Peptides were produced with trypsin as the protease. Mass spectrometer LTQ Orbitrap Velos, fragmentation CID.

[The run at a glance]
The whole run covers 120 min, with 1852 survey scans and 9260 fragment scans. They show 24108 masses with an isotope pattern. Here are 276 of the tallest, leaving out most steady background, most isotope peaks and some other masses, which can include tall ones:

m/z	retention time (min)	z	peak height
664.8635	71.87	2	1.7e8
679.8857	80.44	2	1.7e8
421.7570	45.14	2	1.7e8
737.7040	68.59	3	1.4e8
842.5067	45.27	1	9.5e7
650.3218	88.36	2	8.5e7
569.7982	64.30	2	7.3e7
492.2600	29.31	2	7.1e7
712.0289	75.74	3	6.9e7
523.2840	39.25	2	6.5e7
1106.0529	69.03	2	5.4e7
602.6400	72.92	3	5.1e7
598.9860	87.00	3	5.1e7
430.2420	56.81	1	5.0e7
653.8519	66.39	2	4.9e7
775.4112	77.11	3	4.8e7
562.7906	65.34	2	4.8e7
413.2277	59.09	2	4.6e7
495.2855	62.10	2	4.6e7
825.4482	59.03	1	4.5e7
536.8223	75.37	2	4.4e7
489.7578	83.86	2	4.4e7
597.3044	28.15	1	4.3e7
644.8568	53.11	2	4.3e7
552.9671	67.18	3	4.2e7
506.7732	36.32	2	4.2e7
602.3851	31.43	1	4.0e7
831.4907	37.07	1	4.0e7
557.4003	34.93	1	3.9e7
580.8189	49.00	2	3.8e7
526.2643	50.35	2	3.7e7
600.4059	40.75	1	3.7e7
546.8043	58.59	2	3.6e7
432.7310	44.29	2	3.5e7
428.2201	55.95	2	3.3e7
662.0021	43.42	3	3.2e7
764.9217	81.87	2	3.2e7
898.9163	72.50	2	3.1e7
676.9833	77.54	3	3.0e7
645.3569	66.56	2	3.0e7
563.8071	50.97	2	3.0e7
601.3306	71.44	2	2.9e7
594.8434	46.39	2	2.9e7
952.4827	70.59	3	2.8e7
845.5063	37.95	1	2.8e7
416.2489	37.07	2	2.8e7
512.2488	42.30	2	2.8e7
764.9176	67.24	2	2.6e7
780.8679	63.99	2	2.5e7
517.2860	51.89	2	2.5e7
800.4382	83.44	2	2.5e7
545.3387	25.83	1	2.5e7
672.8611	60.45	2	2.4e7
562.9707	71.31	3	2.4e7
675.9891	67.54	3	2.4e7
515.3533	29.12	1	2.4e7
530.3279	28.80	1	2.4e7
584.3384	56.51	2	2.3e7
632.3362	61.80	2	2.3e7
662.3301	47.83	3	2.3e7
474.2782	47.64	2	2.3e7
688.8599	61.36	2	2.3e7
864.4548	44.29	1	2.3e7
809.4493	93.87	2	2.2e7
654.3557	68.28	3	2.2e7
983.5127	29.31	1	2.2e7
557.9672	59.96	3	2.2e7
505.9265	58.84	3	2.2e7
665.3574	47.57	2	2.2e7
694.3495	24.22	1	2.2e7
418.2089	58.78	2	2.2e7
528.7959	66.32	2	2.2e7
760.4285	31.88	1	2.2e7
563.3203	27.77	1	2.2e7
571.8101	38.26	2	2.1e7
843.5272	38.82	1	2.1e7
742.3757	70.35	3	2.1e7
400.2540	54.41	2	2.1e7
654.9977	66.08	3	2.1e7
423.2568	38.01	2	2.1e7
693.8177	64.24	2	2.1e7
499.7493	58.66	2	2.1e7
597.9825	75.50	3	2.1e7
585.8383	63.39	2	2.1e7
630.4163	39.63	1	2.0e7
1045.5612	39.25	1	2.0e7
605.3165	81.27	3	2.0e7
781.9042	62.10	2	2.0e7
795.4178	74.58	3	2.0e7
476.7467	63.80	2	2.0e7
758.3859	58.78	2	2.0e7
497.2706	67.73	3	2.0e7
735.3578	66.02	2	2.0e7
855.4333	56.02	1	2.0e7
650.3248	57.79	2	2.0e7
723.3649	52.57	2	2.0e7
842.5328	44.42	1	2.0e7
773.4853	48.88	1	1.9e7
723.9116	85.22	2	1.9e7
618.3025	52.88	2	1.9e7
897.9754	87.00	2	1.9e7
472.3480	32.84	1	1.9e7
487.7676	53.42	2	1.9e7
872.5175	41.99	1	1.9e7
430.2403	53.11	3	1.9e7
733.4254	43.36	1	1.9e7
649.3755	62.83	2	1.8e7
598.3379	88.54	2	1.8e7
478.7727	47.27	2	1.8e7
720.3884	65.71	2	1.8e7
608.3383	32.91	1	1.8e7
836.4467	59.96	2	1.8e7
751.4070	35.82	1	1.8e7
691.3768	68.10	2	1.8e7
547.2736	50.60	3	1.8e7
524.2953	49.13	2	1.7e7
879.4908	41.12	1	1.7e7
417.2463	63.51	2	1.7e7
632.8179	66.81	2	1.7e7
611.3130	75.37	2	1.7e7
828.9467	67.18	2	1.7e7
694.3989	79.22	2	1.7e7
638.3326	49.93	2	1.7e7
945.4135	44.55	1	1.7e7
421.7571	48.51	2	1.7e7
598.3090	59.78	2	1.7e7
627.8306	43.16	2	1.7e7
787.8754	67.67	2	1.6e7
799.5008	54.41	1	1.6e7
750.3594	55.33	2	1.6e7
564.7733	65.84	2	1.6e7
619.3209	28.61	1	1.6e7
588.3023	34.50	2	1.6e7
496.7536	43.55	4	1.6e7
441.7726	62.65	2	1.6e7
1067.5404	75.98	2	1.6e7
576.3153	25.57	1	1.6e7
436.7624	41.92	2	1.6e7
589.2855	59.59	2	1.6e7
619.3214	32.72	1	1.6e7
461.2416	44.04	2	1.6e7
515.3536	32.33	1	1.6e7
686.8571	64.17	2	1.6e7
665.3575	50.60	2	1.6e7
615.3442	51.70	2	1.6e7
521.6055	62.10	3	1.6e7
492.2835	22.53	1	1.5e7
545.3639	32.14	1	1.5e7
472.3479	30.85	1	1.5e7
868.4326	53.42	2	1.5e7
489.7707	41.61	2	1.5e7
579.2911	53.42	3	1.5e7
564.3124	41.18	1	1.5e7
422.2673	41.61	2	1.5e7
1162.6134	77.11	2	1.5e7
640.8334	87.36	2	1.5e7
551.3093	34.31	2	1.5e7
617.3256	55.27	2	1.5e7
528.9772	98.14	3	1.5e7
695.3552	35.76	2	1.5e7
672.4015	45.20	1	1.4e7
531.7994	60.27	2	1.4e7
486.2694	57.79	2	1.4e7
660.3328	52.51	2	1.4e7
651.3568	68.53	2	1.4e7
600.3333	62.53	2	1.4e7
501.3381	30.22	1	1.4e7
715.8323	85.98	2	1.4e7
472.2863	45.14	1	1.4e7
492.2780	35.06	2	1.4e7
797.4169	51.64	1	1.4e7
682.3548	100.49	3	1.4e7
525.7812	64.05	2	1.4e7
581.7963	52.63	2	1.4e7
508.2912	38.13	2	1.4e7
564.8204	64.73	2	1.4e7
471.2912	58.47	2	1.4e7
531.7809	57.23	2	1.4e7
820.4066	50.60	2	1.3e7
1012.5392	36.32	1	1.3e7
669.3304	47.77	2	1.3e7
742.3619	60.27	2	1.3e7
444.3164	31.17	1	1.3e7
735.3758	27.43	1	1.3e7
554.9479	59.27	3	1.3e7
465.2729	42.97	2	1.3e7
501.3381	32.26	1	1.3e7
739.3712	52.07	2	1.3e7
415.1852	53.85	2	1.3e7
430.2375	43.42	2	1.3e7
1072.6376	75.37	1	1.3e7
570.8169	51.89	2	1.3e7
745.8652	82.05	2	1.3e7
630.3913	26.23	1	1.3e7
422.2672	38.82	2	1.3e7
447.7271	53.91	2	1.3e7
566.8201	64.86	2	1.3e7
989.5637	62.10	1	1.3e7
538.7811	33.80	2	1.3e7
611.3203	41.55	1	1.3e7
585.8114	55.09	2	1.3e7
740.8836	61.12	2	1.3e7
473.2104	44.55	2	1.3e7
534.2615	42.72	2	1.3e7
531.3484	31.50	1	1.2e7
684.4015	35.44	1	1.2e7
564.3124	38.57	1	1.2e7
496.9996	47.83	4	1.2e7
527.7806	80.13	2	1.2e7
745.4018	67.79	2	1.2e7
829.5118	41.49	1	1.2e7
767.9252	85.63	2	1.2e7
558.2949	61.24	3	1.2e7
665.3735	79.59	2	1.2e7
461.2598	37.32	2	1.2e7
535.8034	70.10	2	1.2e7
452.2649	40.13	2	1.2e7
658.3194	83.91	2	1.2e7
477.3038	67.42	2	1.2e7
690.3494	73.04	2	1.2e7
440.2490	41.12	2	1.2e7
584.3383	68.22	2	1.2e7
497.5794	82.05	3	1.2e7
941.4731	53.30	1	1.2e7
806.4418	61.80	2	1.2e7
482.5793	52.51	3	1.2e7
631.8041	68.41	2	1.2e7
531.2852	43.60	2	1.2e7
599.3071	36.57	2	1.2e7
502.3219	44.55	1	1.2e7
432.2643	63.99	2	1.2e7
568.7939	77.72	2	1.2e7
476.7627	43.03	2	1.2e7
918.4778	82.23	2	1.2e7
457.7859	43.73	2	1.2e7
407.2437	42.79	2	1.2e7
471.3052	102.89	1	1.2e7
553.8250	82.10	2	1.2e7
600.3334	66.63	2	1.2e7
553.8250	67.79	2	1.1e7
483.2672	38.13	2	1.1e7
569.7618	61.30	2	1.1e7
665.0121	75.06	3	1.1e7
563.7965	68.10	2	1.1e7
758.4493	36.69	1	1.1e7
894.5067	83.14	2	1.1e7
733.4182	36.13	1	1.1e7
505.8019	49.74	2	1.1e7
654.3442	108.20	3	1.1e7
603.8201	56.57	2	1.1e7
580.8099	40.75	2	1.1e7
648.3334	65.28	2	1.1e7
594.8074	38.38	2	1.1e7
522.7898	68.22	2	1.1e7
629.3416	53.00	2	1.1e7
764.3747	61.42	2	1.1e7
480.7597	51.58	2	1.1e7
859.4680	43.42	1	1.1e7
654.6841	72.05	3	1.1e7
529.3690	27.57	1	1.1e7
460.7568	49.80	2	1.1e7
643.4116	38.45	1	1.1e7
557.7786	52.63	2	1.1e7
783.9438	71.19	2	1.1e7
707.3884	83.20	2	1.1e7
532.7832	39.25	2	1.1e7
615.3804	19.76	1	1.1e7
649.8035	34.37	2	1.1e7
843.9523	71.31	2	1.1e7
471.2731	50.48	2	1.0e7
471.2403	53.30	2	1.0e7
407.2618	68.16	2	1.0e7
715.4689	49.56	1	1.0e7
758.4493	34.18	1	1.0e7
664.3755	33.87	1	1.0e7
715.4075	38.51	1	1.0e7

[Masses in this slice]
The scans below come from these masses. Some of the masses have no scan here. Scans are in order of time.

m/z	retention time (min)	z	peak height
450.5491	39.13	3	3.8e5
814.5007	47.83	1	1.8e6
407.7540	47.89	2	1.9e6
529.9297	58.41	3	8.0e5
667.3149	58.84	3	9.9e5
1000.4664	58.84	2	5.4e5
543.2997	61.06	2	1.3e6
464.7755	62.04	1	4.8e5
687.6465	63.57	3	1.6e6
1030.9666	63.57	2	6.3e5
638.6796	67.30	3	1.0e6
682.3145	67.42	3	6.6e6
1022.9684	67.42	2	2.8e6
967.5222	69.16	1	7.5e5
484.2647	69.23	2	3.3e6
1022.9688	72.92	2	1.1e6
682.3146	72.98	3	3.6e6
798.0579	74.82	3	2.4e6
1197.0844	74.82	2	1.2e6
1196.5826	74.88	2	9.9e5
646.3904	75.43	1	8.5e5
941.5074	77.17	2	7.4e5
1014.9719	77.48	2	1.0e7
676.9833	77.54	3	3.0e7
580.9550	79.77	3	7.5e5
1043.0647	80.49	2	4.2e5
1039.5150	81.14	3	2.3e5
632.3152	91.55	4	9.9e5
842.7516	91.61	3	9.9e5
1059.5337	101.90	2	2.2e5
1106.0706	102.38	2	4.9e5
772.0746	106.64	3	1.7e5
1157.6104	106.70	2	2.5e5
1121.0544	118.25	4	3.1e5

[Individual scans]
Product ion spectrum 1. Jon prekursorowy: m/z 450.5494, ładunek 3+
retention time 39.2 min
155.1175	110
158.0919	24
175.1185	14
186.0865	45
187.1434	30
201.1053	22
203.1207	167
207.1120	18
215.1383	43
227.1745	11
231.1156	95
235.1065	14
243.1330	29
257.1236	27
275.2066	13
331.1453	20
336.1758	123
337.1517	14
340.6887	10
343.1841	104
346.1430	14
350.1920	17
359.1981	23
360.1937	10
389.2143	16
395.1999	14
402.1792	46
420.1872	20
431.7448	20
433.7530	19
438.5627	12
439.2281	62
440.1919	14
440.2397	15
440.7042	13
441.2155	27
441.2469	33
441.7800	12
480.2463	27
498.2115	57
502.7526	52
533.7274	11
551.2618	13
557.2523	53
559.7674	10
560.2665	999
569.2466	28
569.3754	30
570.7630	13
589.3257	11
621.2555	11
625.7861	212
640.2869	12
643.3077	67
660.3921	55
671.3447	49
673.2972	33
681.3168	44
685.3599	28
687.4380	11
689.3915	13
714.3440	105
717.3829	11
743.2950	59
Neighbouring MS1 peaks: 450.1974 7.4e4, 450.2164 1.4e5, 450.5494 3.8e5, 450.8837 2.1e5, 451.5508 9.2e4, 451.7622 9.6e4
Assignment: unknown

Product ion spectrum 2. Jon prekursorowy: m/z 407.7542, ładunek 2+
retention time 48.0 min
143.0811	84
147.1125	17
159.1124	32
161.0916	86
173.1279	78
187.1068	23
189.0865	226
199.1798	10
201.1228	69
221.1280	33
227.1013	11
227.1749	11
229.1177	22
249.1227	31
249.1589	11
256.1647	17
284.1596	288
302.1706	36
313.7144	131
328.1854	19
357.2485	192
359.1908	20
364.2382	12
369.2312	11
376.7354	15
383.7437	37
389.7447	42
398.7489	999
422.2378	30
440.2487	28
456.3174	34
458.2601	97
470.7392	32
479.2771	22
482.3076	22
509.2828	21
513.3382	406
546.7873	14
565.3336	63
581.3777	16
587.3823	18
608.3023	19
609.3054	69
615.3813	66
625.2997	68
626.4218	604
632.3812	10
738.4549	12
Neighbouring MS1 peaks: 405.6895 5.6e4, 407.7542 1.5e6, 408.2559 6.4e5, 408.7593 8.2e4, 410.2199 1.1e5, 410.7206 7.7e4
Assignment: STIGVPLK (0.99)
Fragment annotation: p-H2O^2 (398.7489); y6 (626.4218); y5 (513.3382); b3-H2O (284.1596); b2 (189.0865); y3 (357.2485); y6^2 (313.7144); b5 (458.2601); a2 (161.0916); b3 (302.1706); y4 (456.3174); b5-H2O (440.2487); b4 (359.1908); y1 (147.1125); y7^2 (364.2382)

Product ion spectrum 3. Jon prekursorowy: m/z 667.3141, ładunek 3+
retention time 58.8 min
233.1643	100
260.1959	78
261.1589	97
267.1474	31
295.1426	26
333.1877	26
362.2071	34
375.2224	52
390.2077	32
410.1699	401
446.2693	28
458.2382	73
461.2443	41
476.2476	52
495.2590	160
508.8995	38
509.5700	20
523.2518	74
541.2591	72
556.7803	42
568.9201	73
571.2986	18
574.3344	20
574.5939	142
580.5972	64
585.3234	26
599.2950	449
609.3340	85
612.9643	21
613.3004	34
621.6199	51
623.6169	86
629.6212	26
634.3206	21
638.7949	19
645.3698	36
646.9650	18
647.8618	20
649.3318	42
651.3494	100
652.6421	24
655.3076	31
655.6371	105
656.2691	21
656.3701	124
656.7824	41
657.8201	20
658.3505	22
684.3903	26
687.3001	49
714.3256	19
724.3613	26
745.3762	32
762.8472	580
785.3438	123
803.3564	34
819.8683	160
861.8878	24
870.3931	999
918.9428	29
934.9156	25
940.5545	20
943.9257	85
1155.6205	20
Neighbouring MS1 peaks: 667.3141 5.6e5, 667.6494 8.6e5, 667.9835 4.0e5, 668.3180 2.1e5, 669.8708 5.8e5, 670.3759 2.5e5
Assignment: IFTNPDDSRTEDYITGR (0.99)
Fragment annotation: y15^2 (870.3931); y13^2 (762.8472); y10^2 (599.2950); y14^2 (819.8683); b7-H2O (785.3438); a2 (233.1643); b2 (261.1589); y16^2 (943.9257); y5 (609.3340); b4-H2O (458.2382); y15^3 (580.5972); b4 (476.2476); b12-H2O^2 (687.3001); b3 (362.2071); b7 (803.3564); y4 (446.2693); y6 (724.3613); y3 (333.1877); y16^3 (629.6212); y16-H2O^2 (934.9156); y15-NH3^2 (861.8878); y12^2 (714.3256); b11^2 (638.7949)

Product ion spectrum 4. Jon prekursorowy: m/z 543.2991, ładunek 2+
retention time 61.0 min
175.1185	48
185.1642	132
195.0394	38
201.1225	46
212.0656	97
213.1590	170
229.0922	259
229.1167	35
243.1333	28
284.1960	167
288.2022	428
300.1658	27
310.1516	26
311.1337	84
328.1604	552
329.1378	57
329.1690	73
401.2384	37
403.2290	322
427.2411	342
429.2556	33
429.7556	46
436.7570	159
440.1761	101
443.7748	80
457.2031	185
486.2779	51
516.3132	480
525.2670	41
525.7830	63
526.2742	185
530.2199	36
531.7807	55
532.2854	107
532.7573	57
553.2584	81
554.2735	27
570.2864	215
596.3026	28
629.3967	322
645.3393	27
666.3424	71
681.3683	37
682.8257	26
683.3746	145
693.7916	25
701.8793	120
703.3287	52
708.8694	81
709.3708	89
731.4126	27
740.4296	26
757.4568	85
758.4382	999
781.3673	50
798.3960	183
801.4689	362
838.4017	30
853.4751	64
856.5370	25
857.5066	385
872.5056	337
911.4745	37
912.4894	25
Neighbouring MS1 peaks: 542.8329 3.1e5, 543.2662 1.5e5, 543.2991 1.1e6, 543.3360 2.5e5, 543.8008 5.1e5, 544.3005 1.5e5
Assignment: NNVQ[Deamidated]IIDIR (0.99)
Fragment annotation: y6 (758.4382); b3 (328.1604); y4 (516.3132); y2 (288.2022); y7 (857.5066); y5 (629.3967); y3 (403.2290); b2 (229.0922); b5 (570.2864); b4 (457.2031); b7 (798.3960); b6 (683.3746); b4-NH3 (440.1761); b2-NH3 (212.0656); b3-NH3 (311.1337); b5-NH3 (553.2584); b6-NH3 (666.3424); y8^2 (486.2779); b7-NH3 (781.3673); y1 (175.1185); internal-VQ[Deamidated]-CO (201.1225); b8 (911.4745); internal-VQ[Deamidated] (229.1167); y7^2 (429.2556); internal-Q[Deamidated]I (243.1333); a3 (300.1658); b3-H2O (310.1516); y6-H2O (740.4296)

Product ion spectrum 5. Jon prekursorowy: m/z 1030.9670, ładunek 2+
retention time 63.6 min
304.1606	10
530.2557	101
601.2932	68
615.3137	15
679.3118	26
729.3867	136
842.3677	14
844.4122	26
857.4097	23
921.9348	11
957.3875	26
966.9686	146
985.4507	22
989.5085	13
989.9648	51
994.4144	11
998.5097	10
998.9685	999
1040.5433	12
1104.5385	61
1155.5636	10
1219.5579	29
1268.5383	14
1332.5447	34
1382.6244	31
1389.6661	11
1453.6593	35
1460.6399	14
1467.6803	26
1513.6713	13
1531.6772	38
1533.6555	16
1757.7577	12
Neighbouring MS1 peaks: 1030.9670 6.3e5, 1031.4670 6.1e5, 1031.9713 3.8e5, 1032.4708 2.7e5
Assignment: M[Oxidation]AEFLAYDM[Oxidation]IDKAPEER (0.99)
Fragment annotation: p-CH4SO^2 (998.9685); y6 (729.3867); y4 (530.2557); y5 (601.2932); y9 (1104.5385); b13 (1531.6772); y12 (1453.6593); b11 (1332.5447); y11 (1382.6244); y10 (1219.5579); b13-CH4SO (1467.6803); y7 (844.4122); b6 (679.3118); y14^2 (857.4097); b6-CH4SO (615.3137); b12 (1460.6399); b7 (842.3677); b13-H2O (1513.6713); b15 (1757.7577); y12-CH4SO (1389.6661); y15^2 (921.9348); y2 (304.1606); y10-CH4SO (1155.5636)

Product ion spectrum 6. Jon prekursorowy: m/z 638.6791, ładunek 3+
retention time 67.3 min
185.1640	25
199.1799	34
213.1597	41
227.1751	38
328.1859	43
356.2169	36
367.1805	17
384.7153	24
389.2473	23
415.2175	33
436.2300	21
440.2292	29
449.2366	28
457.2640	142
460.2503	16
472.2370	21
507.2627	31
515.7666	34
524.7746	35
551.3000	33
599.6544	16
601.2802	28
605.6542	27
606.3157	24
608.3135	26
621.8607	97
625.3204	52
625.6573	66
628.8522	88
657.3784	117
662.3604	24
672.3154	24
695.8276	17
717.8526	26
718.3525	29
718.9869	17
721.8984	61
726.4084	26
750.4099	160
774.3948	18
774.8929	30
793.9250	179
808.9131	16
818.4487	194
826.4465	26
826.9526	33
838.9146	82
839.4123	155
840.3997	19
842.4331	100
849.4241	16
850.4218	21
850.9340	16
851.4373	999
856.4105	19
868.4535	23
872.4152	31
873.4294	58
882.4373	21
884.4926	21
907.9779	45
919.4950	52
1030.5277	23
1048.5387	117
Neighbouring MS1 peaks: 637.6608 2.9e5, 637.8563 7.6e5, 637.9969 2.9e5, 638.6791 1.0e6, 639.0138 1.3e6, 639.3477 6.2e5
Assignment: VLDSGQ[Deamidated]AGDNVGLLLRGTK (0.90)
Fragment annotation: y17^2 (851.4373); y16^2 (793.9250); y15^2 (750.4099); y13^2 (657.3784); y17-H2O^2 (842.4331); y12^2 (621.8607); y14^2 (721.8984); y18^2 (907.9779); b3 (328.1859); b2 (213.1597); internal-LL (227.1751); internal-LL-CO (199.1799); b4 (415.2175); b6 (601.2802); y18^3 (605.6542); a2 (185.1640); b7 (672.3154); b5 (472.2370)

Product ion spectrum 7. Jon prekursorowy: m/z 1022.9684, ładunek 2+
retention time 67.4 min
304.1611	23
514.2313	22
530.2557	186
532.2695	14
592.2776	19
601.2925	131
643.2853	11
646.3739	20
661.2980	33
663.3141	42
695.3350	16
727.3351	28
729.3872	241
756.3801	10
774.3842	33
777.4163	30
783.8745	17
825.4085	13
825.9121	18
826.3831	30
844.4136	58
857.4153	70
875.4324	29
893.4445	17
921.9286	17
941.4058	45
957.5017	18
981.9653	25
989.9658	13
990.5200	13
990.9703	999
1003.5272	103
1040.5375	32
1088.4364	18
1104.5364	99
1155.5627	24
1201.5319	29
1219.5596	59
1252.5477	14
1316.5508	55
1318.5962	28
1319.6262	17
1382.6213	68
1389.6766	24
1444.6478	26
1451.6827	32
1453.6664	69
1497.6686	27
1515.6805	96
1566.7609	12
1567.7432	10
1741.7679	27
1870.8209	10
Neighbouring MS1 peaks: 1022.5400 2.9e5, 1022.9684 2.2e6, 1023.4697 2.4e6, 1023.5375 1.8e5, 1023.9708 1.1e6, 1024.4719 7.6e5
Against scan 5, this peptide measures about 16.00 Da lighter. The peaks in common include that scan's y6, y7, y9, y10, y11, y12, y14^2 and y15^2. Shifted by that mass: scan 5's b6 to 663.3141, b7 to 826.3831, b11 to 1316.5508, b12 to 1444.6478, b13 to 1515.6805.
Assignment: MAEFLAYDM[Oxidation]IDKAPEER (0.99)
Fragment annotation: p-CH4SO^2 (990.9703); y6 (729.3872); y4 (530.2557); y5 (601.2925); y9 (1104.5364); b13 (1515.6805); y14^2 (857.4153); y12 (1453.6664); y11 (1382.6213); y10 (1219.5596); y7 (844.4136); b11 (1316.5508); b8 (941.4058); b6 (663.3141); b13-CH4SO (1451.6827); y9-CH4SO (1040.5375); b7 (826.3831); b10 (1201.5319); y12^2 (727.3351); b13-H2O (1497.6686); b15 (1741.7679); b12 (1444.6478); y10-CH4SO (1155.5627); y2 (304.1611); b5 (592.2776); b9 (1088.4364); y8 (957.5017); y14-CH4SO^2+i (825.9121); y15^2 (921.9286); y13^2 (783.8745); y12-CH4SO^2 (695.3350); b11-CH4SO (1252.5477); y14-CH4SO^2 (825.4085); b16 (1870.8209)

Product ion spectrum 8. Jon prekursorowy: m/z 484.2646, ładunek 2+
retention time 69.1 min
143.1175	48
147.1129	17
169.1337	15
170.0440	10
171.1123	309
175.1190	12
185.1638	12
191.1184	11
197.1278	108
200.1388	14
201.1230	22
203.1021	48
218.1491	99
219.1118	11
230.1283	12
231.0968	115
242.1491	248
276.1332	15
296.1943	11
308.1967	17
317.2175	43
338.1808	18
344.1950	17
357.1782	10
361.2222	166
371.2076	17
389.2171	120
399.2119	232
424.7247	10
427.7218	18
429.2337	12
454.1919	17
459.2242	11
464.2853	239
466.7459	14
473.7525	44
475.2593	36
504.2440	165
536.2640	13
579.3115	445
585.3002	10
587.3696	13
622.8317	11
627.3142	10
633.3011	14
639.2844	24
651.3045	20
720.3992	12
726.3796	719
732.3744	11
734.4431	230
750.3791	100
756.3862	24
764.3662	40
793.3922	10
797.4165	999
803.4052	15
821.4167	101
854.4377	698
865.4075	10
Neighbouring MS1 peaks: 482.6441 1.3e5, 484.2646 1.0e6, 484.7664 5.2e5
Assignment: LGAFDFVAK (0.99)
Fragment annotation: y7 (797.4165); y6 (726.3796); y8 (854.4377); y5 (579.3115); b2 (171.1123); b3 (242.1491); y4 (464.2853); y7^2 (399.2119); a4 (361.2222); b5 (504.2440); b4 (389.2171); b8 (821.4167); b7 (750.3791); y2 (218.1491); a2 (143.1175); y3 (317.2175); p-H2O^2 (475.2593); y2-NH3 (201.1230); y8^2 (427.7218); y1 (147.1129); b4-H2O (371.2076); internal-GAF (276.1332); b8-H2O (803.4052); y2-H2O (200.1388); b6-H2O (633.3011); internal-AF (219.1118); b7-H2O (732.3744); internal-AF-CO (191.1184)

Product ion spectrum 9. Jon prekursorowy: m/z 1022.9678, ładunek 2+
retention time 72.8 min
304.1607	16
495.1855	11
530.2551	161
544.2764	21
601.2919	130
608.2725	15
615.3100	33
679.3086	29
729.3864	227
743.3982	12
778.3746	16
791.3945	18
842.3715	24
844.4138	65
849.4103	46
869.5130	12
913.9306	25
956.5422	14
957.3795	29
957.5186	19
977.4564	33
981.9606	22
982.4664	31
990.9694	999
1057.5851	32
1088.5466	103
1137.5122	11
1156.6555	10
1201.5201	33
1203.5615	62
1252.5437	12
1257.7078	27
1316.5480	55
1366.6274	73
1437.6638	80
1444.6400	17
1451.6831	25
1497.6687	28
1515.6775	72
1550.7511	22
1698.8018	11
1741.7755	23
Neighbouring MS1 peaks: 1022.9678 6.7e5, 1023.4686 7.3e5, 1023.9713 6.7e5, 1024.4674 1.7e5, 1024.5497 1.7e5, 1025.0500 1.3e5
The same precursor as scan 7, but 5 min later. A modification may sit on another residue here, which would move the fragments between the two sites. Recurring here: scan 7's b12, b13, b15, y2, y4, y5, y6 and y7.
Assignment: M[Oxidation]AEFLAYDMIDKAPEER (0.99)
Fragment annotation: p-CH4SO^2 (990.9694); y6 (729.3864); y4 (530.2551); y5 (601.2919); y9 (1088.5466); y12 (1437.6638); y11 (1366.6274); b13 (1515.6775); y7 (844.4138); y10 (1203.5615); b11 (1316.5480); y14^2 (849.4103); b6-CH4SO (615.3100); b10 (1201.5201); b6 (679.3086); b13-H2O (1497.6687); y15^2 (913.9306); b13-CH4SO (1451.6831); b7 (842.3715); b15 (1741.7755); y13 (1550.7511); b5-CH4SO (544.2764); b12 (1444.6400); y2 (304.1607); b7-CH4SO (778.3746); b5 (608.2725); b11-CH4SO (1252.5437); b4 (495.1855)

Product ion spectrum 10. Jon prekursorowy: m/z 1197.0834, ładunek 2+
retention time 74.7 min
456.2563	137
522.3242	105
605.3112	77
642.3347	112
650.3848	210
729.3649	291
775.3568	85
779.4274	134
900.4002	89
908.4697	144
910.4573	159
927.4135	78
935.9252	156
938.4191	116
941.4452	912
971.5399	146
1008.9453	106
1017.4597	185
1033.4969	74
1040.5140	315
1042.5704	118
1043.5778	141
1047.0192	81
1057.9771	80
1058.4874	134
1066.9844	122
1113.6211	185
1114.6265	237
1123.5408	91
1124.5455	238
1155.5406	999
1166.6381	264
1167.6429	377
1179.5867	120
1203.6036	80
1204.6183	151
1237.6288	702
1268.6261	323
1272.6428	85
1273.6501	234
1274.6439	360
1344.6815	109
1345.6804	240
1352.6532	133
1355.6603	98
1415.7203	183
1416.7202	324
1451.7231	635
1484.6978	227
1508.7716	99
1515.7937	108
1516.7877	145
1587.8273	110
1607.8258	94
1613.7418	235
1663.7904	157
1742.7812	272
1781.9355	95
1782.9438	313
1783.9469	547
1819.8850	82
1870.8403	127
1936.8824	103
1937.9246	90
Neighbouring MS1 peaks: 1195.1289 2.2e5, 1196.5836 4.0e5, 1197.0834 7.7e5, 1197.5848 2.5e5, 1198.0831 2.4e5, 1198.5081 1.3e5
Assignment: RAVEWSPDVDISEEEGAYVIK isolated at M+1 (0.99)
Fragment annotation: b10 (1155.5406); b8 (941.4452); y11 (1237.6288); y13 (1451.7231); b11 (1268.6261); b9 (1040.5140); b6 (729.3649); b15 (1742.7812); y10 (1124.5455); b14 (1613.7418); b13 (1484.6978); y6 (650.3848); b18^2 (1017.4597); y15 (1663.7904); b17^2 (935.9252); y8 (908.4697); b4 (456.2563); y7 (779.4274); b19-H2O^2+i (1058.4874); y12 (1352.6532); b17 (1870.8403); b19^2 (1066.9844); b5 (642.3347); b18-NH3^2 (1008.9453); y4 (522.3242); b12 (1355.6603); b20^2 (1123.5408); b16^2 (900.4002); b19-H2O^2 (1057.9771); b17-NH3^2 (927.4135)

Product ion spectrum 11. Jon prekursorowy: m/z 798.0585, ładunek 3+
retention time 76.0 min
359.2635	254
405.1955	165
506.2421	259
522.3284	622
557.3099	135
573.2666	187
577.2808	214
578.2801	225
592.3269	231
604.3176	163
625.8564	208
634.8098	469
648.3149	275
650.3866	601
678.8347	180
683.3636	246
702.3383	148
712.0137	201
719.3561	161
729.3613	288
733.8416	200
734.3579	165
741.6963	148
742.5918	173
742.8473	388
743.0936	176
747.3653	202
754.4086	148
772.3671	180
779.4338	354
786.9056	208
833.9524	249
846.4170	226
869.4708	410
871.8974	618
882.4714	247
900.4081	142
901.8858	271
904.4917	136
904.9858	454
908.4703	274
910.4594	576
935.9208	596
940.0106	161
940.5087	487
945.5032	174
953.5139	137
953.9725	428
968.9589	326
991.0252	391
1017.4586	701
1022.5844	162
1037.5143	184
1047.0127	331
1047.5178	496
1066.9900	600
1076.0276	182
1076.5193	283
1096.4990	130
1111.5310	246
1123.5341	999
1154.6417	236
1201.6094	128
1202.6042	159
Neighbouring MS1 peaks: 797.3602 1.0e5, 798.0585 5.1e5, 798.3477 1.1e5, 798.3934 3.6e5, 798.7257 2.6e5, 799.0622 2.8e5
Assignment: RAVEWSPDVDISEEEGAYVIK (0.99)
Fragment annotation: b20^2 (1123.5341); b18^2 (1017.4586); y4 (522.3284); b15^2 (871.8974); y6 (650.3866); b19^2 (1066.9900); b17^2 (935.9208); b11^2 (634.8098); b13^2 (742.8473); y7 (779.4338); y17^2 (968.9589); b6 (729.3613); y8 (908.4703); y3 (359.2635); b10^2 (578.2801); b13-H2O^2 (733.8416); y9 (1037.5143); b7-NH3^2 (405.1955); b16^2 (900.4081)

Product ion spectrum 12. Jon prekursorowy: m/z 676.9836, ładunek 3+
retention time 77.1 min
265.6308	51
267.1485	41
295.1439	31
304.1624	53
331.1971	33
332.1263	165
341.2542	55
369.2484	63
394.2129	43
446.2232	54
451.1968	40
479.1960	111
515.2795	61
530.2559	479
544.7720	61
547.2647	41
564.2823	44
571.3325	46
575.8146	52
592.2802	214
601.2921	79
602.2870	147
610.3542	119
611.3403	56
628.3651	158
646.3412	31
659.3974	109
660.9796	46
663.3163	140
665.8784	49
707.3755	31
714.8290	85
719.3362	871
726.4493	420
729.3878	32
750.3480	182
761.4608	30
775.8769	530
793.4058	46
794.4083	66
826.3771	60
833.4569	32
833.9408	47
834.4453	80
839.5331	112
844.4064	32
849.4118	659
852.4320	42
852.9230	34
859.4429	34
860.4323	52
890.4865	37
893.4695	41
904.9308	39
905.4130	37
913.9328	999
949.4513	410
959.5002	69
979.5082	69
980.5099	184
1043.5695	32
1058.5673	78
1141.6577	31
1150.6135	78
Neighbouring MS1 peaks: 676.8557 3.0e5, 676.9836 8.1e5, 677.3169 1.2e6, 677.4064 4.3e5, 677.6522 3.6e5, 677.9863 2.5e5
Relative to scan 9, the neutral mass is about 15.99 Da lighter. Shared peaks include scan 9's y2, y4, y5, y6, y7, y14^2 and y15^2. Moved by the same mass: that scan's b4 to 479.1960, b5 to 592.2802, b6 to 663.3163, b7 to 826.3771.
Assignment: MAEFLAYDMIDKAPEER (0.99)
Fragment annotation: y15^2 (913.9328); y12^2 (719.3362); y14^2 (849.4118); y13^2 (775.8769); y4 (530.2559); y16^2 (949.4513); b5 (592.2802); b13^2 (750.3480); b3 (332.1263); y10^2 (602.2870); b6 (663.3163); b4 (479.1960); b12^2 (714.8290); y5 (601.2921); y9^2 (544.7720); b7 (826.3771); y2 (304.1624); y4^2 (265.6308); a5 (564.2823); a4 (451.1968); y15-H2O^2 (904.9308); y15-NH3^2 (905.4130); y7 (844.4064); y6 (729.3878)

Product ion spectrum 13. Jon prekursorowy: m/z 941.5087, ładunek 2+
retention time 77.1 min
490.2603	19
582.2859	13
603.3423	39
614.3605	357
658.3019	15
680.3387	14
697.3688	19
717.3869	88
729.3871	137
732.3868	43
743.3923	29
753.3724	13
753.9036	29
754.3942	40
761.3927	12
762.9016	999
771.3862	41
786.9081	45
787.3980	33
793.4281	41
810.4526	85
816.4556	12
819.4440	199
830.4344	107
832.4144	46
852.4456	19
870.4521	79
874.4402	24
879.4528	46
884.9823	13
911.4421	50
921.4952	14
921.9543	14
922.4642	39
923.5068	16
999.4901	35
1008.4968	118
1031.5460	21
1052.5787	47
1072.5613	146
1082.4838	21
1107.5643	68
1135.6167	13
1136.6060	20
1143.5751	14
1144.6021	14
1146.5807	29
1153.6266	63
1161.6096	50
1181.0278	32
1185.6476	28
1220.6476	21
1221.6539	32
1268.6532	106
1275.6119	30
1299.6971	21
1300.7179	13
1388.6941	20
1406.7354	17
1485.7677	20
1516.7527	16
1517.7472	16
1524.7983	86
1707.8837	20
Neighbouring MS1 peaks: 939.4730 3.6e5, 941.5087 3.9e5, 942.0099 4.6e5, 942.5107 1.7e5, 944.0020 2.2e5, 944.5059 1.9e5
Assignment: MILPQNIELTDPQTIR (0.99)
Fragment annotation: y13^2 (762.9016); y5 (614.3605); y14^2 (819.4440); y9 (1072.5613); y6 (729.3871); y7 (830.4344); b11 (1268.6532); y13 (1524.7983); b7 (810.4526); b10 (1153.6266); b9 (1052.5787); b7-NH3 (793.4281); y13-NH3^2 (754.3942); b8-NH3 (922.4642); y13-H2O^2 (753.9036); y10 (1185.6476); y11 (1299.6971); b15 (1707.8837); b10-NH3 (1136.6060); b6 (697.3688); b6-NH3 (680.3387); internal-PQNIE (582.2859); b10-H2O (1135.6167)

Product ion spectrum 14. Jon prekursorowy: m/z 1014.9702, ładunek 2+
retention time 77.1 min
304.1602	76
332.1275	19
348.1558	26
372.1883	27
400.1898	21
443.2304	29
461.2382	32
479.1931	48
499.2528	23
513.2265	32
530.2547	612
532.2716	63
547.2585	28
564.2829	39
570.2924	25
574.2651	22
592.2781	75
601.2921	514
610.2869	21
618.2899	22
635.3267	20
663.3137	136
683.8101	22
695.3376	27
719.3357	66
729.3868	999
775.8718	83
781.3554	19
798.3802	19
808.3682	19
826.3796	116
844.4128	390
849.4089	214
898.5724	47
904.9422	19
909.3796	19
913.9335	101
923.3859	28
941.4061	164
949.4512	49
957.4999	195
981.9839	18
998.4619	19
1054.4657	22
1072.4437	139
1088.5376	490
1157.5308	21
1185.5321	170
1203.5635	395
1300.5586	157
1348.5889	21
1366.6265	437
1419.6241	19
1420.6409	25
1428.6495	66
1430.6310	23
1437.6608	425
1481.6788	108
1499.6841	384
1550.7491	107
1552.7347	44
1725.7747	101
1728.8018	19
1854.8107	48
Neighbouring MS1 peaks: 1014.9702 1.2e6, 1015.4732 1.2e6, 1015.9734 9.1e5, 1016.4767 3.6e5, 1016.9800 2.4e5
Same neutral mass as scan 12, at another charge and at about the same time. The peaks in common include that scan's y5, y6, y7, y12^2, y13^2, y14^2, y15^2 and y16^2.
Assignment: MAEFLAYDMIDKAPEER (0.99)
Fragment annotation: y6 (729.3868); y4 (530.2547); y5 (601.2921); y9 (1088.5376); y11 (1366.6265); y12 (1437.6608); y10 (1203.5635); y7 (844.4128); b13 (1499.6841); y14^2 (849.4089); y8 (957.4999); b10 (1185.5321); b8 (941.4061); b11 (1300.5586); b9 (1072.4437); b6 (663.3137); b7 (826.3796); b13-H2O (1481.6788); y13 (1550.7491); b15 (1725.7747); y15^2 (913.9335); y13^2 (775.8718); y2 (304.1602); b5 (592.2781); y12^2 (719.3357); b12 (1428.6495); y16^2 (949.4512); b4 (479.1931); b16 (1854.8107); a5 (564.2829); y4-NH3 (513.2265); internal-AEFL (461.2382); b8-H2O (923.3859); internal-AEF (348.1558); y12-NH3 (1420.6409); y11^2 (683.8101); b5-H2O (574.2651); a10 (1157.5308); b3 (332.1275); a7 (798.3802); b7-H2O (808.3682)

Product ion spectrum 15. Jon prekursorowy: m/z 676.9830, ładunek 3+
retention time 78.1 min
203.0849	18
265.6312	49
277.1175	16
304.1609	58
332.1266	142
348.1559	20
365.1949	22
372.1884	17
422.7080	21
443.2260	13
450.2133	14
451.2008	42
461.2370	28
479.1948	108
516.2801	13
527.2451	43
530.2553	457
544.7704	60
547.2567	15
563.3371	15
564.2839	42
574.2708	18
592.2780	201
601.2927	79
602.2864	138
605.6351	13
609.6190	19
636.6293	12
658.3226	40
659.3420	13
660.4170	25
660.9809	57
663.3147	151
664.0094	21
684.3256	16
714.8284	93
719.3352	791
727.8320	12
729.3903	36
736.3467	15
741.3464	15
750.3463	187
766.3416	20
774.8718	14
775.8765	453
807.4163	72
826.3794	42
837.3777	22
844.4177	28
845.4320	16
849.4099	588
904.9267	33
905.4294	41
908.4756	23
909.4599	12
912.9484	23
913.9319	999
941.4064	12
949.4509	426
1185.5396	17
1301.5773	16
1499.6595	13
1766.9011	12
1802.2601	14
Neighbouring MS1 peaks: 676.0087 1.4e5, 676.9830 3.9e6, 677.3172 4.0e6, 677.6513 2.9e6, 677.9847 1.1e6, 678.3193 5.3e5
Same neutral mass as scan 14, in a different charge state. The peaks in common include that scan's y5, y6, y7, y12^2, y13^2, y14^2, y15^2 and y16^2.
Assignment: MAEFLAYDMIDKAPEER (0.99)
Fragment annotation: y15^2 (913.9319); y12^2 (719.3352); y14^2 (849.4099); y4 (530.2553); y13^2 (775.8765); y16^2 (949.4509); b5 (592.2780); b13^2 (750.3463); b6 (663.3147); b3 (332.1266); y10^2 (602.2864); b4 (479.1948); b12^2 (714.8284); y5 (601.2927); y9^2 (544.7704); y2 (304.1609); y4^2 (265.6312); a4 (451.2008); a5 (564.2839); b7 (826.3794); y15-H2O^2+i (905.4294); y6 (729.3903); y15-H2O^2 (904.9267); internal-AEFL (461.2370); y7 (844.4177); y6^2 (365.1949); y7^2 (422.7080); internal-AEF (348.1559); b5-H2O (574.2708); b2 (203.0849); internal-EF (277.1175); b13-H2O^2 (741.3464); b8 (941.4064)

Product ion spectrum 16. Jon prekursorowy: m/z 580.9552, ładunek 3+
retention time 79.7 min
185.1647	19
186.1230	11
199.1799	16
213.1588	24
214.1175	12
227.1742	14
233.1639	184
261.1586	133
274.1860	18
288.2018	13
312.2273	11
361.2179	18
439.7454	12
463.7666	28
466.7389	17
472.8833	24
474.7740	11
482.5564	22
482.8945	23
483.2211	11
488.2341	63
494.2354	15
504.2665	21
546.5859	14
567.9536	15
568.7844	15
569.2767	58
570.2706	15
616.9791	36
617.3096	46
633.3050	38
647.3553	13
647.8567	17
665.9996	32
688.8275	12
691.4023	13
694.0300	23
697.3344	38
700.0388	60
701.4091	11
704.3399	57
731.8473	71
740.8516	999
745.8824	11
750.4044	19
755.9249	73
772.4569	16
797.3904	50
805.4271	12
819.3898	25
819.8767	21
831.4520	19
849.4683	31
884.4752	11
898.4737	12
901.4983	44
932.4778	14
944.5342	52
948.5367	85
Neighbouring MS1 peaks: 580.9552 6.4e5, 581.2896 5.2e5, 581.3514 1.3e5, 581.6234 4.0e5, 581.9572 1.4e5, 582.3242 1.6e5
Assignment: FLSQEEQ[Deamidated]MLKEMVK (0.95)
Fragment annotation: y12^2 (740.8516); a2 (233.1639); b2 (261.1586); y12-H2O^2 (731.8473); y13^2 (797.3904); y10^2 (633.3050); y11^2 (697.3344); y8^2 (504.2665); y12^3 (494.2354); y9^2 (568.7844); y7^2 (439.7454); y11-NH3^2 (688.8275)

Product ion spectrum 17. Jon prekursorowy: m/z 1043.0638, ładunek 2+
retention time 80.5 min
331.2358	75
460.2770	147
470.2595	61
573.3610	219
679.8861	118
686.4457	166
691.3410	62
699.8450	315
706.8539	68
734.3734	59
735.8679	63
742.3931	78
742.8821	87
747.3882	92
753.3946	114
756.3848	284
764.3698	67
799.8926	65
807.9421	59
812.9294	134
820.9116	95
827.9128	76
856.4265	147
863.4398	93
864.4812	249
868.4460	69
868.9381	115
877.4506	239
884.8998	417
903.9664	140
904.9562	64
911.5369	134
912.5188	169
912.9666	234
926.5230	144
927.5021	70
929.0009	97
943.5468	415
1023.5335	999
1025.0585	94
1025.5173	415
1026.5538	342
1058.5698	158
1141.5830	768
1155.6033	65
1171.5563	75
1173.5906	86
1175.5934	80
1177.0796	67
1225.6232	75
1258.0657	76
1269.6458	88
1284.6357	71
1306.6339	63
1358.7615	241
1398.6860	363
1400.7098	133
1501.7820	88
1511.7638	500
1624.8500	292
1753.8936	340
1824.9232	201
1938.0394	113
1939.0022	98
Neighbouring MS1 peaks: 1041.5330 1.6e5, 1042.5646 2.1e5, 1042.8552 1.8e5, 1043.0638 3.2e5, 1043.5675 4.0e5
Assignment: VQEILTARDDQEILEALK isolated at M+1 (0.99)
Fragment annotation: b10 (1141.5830); b13 (1511.7638); y8 (943.5468); b12 (1398.6860); b9 (1026.5538); b15 (1753.8936); b12^2 (699.8450); b14 (1624.8500); b13^2 (756.3848); y15^2 (864.4812); b15^2 (877.4506); b16^2 (912.9666); y5 (573.3610); b16 (1824.9232); y6 (686.4457); y9 (1058.5698); y4 (460.2770); y8-NH3 (926.5230); b16-H2O^2 (903.9664); b14^2 (812.9294); b8 (911.5369); b15-NH3^2 (868.9381); b17 (1938.0394); y16^2 (929.0009); b13-H2O^2 (747.3882); b11 (1269.6458); y13 (1501.7820); y13-NH3^2 (742.8821); y10 (1173.5906); y13-H2O^2 (742.3931); y3 (331.2358); b15-H2O^2 (868.4460); y10-H2O (1155.6033); b12-NH3^2 (691.3410); b4 (470.2595); y14^2 (807.9421)

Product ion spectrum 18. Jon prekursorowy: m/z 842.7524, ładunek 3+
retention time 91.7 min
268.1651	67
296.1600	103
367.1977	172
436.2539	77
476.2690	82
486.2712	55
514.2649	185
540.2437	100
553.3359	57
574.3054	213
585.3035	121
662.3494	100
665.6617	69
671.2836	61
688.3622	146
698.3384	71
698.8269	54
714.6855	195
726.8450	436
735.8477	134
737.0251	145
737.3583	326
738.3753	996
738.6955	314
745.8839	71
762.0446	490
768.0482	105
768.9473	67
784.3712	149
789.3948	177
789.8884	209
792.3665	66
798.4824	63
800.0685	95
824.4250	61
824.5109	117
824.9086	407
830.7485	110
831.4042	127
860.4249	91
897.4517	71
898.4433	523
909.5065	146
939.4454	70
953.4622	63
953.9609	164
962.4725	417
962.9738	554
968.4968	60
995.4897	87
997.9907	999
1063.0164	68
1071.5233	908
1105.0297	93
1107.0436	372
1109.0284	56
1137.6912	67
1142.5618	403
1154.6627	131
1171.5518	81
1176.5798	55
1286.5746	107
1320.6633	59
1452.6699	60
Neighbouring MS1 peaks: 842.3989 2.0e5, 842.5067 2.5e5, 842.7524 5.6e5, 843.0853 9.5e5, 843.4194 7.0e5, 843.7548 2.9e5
Assignment: ELAAFAQFASDLDKTTRDQ[Deamidated]IER (0.90)
Fragment annotation: y17^2 (997.9907); y18^2 (1071.5233); y16^2+i (962.9738); y15^2 (898.4433); y20^3 (762.0446); y16^2 (962.4725); y14^2 (824.9086); y20^2 (1142.5618); y19^2 (1107.0436); y12-NH3^2 (737.3583); y9^2 (574.3054); b5-H2O (514.2649); y13^2 (789.3948); b4-H2O (367.1977); y16-NH3^2 (953.9609); y11^2 (688.3622); b6-H2O (585.3035); b3-H2O (296.1600); b8-H2O (860.4249); y18-NH3^2 (1063.0164); y16-H2O^2 (953.4622); b21^2 (1176.5798)

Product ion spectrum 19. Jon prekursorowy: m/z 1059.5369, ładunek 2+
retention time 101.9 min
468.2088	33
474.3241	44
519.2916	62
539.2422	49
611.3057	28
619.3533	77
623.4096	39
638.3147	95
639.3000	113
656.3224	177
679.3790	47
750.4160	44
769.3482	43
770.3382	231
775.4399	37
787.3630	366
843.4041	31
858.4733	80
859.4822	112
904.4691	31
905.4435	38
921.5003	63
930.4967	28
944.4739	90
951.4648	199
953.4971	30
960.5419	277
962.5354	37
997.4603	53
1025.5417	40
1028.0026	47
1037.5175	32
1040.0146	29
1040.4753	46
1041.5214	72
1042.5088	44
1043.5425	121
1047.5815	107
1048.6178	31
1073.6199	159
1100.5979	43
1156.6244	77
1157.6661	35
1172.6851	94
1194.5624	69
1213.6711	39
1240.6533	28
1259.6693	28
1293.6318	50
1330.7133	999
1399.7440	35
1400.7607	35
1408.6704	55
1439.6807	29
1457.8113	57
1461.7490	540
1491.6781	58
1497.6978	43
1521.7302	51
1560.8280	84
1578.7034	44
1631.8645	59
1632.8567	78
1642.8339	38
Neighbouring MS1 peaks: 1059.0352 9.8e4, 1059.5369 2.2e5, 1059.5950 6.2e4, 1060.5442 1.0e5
Assignment: unknown

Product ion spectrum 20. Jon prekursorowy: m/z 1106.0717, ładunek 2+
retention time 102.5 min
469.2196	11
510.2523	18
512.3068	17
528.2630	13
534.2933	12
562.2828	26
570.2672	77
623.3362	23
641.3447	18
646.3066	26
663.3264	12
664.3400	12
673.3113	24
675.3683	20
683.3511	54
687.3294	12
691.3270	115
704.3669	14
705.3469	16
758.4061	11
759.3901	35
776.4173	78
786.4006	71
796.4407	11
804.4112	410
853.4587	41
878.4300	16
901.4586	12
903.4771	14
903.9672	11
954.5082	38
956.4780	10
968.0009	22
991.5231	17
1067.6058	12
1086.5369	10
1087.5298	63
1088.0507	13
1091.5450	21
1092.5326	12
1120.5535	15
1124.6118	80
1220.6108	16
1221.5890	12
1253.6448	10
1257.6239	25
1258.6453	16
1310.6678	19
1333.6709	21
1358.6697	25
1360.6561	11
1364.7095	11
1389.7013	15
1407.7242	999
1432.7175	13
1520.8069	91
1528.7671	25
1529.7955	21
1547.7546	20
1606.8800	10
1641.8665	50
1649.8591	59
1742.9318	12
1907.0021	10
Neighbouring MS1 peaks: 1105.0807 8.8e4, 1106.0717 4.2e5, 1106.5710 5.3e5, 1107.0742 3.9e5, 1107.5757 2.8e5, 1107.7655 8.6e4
Assignment: LYEGVEIPGQ[Deamidated]GLTGLITYMR (0.99)
Fragment annotation: y13 (1407.7242); b7 (804.4112); b6 (691.3270); y14 (1520.8069); y10 (1124.6118); a7 (776.4173); y4 (570.2672); b7-H2O (786.4006); b10 (1087.5298); y15 (1649.8591); y5 (683.3511); b16 (1641.8665); y7 (853.4587); y8 (954.5082); b5 (562.2828); b12 (1257.6239); b15 (1528.7671); b13 (1358.6697); b6-H2O (673.3113); y18^2 (968.0009); y12 (1310.6678); y13-H2O (1389.7013); y13^2 (704.3669); y17^2 (903.4771); y9 (1067.6058); b17 (1742.9318); a5 (534.2933); b8 (901.4586); y3 (469.2196); y6 (796.4407); y11 (1253.6448)

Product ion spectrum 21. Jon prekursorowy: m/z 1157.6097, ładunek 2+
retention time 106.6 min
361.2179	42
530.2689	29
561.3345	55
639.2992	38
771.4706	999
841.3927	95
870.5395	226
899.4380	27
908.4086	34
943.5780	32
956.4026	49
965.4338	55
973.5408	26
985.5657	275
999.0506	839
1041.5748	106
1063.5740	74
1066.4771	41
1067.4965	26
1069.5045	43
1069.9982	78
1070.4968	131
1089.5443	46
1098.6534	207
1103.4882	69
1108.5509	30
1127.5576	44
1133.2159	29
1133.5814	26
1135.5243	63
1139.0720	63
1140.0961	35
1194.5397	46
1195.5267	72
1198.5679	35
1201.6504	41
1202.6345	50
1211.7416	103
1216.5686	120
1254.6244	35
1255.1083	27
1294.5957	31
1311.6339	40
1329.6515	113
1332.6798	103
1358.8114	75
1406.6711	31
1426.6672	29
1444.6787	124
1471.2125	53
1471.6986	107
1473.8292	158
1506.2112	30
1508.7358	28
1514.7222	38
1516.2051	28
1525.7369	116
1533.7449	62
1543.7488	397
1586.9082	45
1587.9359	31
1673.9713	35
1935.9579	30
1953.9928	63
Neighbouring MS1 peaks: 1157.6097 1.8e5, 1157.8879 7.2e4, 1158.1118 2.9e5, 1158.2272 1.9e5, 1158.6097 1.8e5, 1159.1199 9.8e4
Assignment: TSEPPESIDFLLDVPLTVSVR (0.99)
Fragment annotation: y7 (771.4706); y18^2 (999.0506); b14 (1543.7488); y9 (985.5657); y8 (870.5395); y10 (1098.6534); y13 (1473.8292); b13 (1444.6787); b11 (1216.5686); b14-H2O (1525.7369); b12 (1329.6515); y11 (1211.7416); b8 (841.3927); y12 (1358.8114); y19^2 (1063.5740); b10 (1103.4882); b18 (1953.9928); y5 (561.3345); y14 (1586.9082); y3 (361.2179); b12-H2O (1311.6339); internal-PPESID (639.2992); b11-H2O (1198.5679); b13-H2O (1426.6672)

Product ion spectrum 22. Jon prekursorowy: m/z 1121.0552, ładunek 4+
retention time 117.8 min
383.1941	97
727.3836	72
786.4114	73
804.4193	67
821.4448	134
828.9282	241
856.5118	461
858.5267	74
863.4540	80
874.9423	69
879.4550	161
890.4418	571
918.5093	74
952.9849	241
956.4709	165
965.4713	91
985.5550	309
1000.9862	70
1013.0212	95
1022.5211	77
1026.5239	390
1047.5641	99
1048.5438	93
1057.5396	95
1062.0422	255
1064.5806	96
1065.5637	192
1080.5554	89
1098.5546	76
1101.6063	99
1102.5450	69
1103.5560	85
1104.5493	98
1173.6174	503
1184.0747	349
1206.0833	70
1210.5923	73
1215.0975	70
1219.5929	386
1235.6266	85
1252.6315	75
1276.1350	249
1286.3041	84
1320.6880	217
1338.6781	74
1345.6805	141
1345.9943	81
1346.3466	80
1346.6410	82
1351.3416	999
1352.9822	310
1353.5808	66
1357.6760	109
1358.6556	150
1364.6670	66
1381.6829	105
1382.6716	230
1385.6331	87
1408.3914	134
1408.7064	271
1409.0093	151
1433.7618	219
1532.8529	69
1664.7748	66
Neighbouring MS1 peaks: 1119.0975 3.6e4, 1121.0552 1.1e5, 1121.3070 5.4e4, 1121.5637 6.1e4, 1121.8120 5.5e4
Assignment: EEGIPVVEEALTRDDLYLADEAFFTGTAAELTPIREIDDR isolated at M+1 (0.90)
Fragment annotation: y36^3 (1351.3416); y18^2 (1026.5239); y22^2 (1219.5929); y21^2 (1184.0747); y19^2 (1062.0422); y23^2 (1276.1350); y17^2 (952.9849); y15^2 (828.9282); b17-H2O^2 (956.4709); y16^2 (879.4550); y24^2 (1357.6760); b19^2 (1057.5396); b17^2 (965.4713); y22-H2O^2 (1210.5923); b22^2 (1215.0975); b22-H2O^2 (1206.0833); b16-H2O^2 (874.9423)

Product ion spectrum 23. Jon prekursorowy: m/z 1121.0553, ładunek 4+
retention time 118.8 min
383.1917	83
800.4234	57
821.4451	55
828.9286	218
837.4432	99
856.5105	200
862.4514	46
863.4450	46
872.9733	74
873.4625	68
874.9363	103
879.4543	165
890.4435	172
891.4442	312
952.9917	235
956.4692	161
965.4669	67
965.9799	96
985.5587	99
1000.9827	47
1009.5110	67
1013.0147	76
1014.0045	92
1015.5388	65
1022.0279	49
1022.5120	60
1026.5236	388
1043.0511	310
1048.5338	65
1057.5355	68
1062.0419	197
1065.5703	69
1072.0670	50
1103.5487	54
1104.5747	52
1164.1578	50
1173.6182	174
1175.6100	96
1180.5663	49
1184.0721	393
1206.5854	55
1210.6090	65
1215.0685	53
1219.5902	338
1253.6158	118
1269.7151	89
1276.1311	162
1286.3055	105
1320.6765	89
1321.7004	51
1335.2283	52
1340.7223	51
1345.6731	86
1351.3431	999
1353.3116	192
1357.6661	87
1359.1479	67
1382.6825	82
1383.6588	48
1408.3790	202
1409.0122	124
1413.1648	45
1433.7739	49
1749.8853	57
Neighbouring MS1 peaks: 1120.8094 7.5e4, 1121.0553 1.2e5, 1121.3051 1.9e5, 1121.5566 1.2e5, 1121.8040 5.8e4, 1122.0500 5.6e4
Assignment: EEGIPVVEEALTRDDLYLADEAFFTGTAAELTPIREIDDR isolated at M+1 (0.90)
Fragment annotation: y36^3 (1351.3431); y21^2 (1184.0721); y18^2 (1026.5236); y22^2 (1219.5902); y17^2 (952.9917); y15^2 (828.9286); y19^2 (1062.0419); y16^2 (879.4543); y23^2 (1276.1311); b17-H2O^2 (956.4692); b16-H2O^2 (874.9363); y24^2 (1357.6661); b18-H2O^2 (1013.0147); b19^2 (1057.5355); b17^2 (965.4669); y22-H2O^2 (1210.6090); b19-H2O^2 (1048.5338); y31^2 (1749.8853); y14^2 (800.4234); b22-NH3^2 (1206.5854); b22^2 (1215.0685); b18^2 (1022.0279)

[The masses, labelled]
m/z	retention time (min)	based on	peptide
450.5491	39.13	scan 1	unknown
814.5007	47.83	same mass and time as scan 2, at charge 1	STIGVPLK
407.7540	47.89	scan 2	STIGVPLK
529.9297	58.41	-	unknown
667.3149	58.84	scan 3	IFTNPDDSRTEDYITGR
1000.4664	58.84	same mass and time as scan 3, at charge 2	IFTNPDDSRTEDYITGR
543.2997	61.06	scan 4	NNVQ[Deamidated]IIDIR
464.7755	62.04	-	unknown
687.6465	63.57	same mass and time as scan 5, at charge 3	M[Oxidation]AEFLAYDM[Oxidation]IDKAPEER
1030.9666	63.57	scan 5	M[Oxidation]AEFLAYDM[Oxidation]IDKAPEER
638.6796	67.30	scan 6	VLDSGQ[Deamidated]AGDNVGLLLRGTK
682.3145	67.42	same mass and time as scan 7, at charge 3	MAEFLAYDM[Oxidation]IDKAPEER
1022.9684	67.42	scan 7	MAEFLAYDM[Oxidation]IDKAPEER
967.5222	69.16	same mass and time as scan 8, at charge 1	LGAFDFVAK
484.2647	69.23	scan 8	LGAFDFVAK
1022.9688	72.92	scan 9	M[Oxidation]AEFLAYDMIDKAPEER
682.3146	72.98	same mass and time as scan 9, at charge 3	M[Oxidation]AEFLAYDMIDKAPEER
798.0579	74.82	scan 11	RAVEWSPDVDISEEEGAYVIK
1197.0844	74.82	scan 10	RAVEWSPDVDISEEEGAYVIK isolated at M+1
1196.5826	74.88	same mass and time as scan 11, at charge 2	RAVEWSPDVDISEEEGAYVIK
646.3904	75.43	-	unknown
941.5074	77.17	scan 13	MILPQNIELTDPQTIR
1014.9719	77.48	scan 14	MAEFLAYDMIDKAPEER
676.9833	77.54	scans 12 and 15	MAEFLAYDMIDKAPEER
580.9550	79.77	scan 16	FLSQEEQ[Deamidated]MLKEMVK
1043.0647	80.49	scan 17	VQEILTARDDQEILEALK isolated at M+1
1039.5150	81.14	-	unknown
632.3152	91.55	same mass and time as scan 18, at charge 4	ELAAFAQFASDLDKTTRDQ[Deamidated]IER
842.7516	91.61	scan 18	ELAAFAQFASDLDKTTRDQ[Deamidated]IER
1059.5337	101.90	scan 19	unknown
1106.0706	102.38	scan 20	LYEGVEIPGQ[Deamidated]GLTGLITYMR
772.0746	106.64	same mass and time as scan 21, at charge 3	TSEPPESIDFLLDVPLTVSVR
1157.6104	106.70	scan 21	TSEPPESIDFLLDVPLTVSVR
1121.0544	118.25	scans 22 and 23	EEGIPVVEEALTRDDLYLADEAFFTGTAAELTPIREIDDR isolated at M+1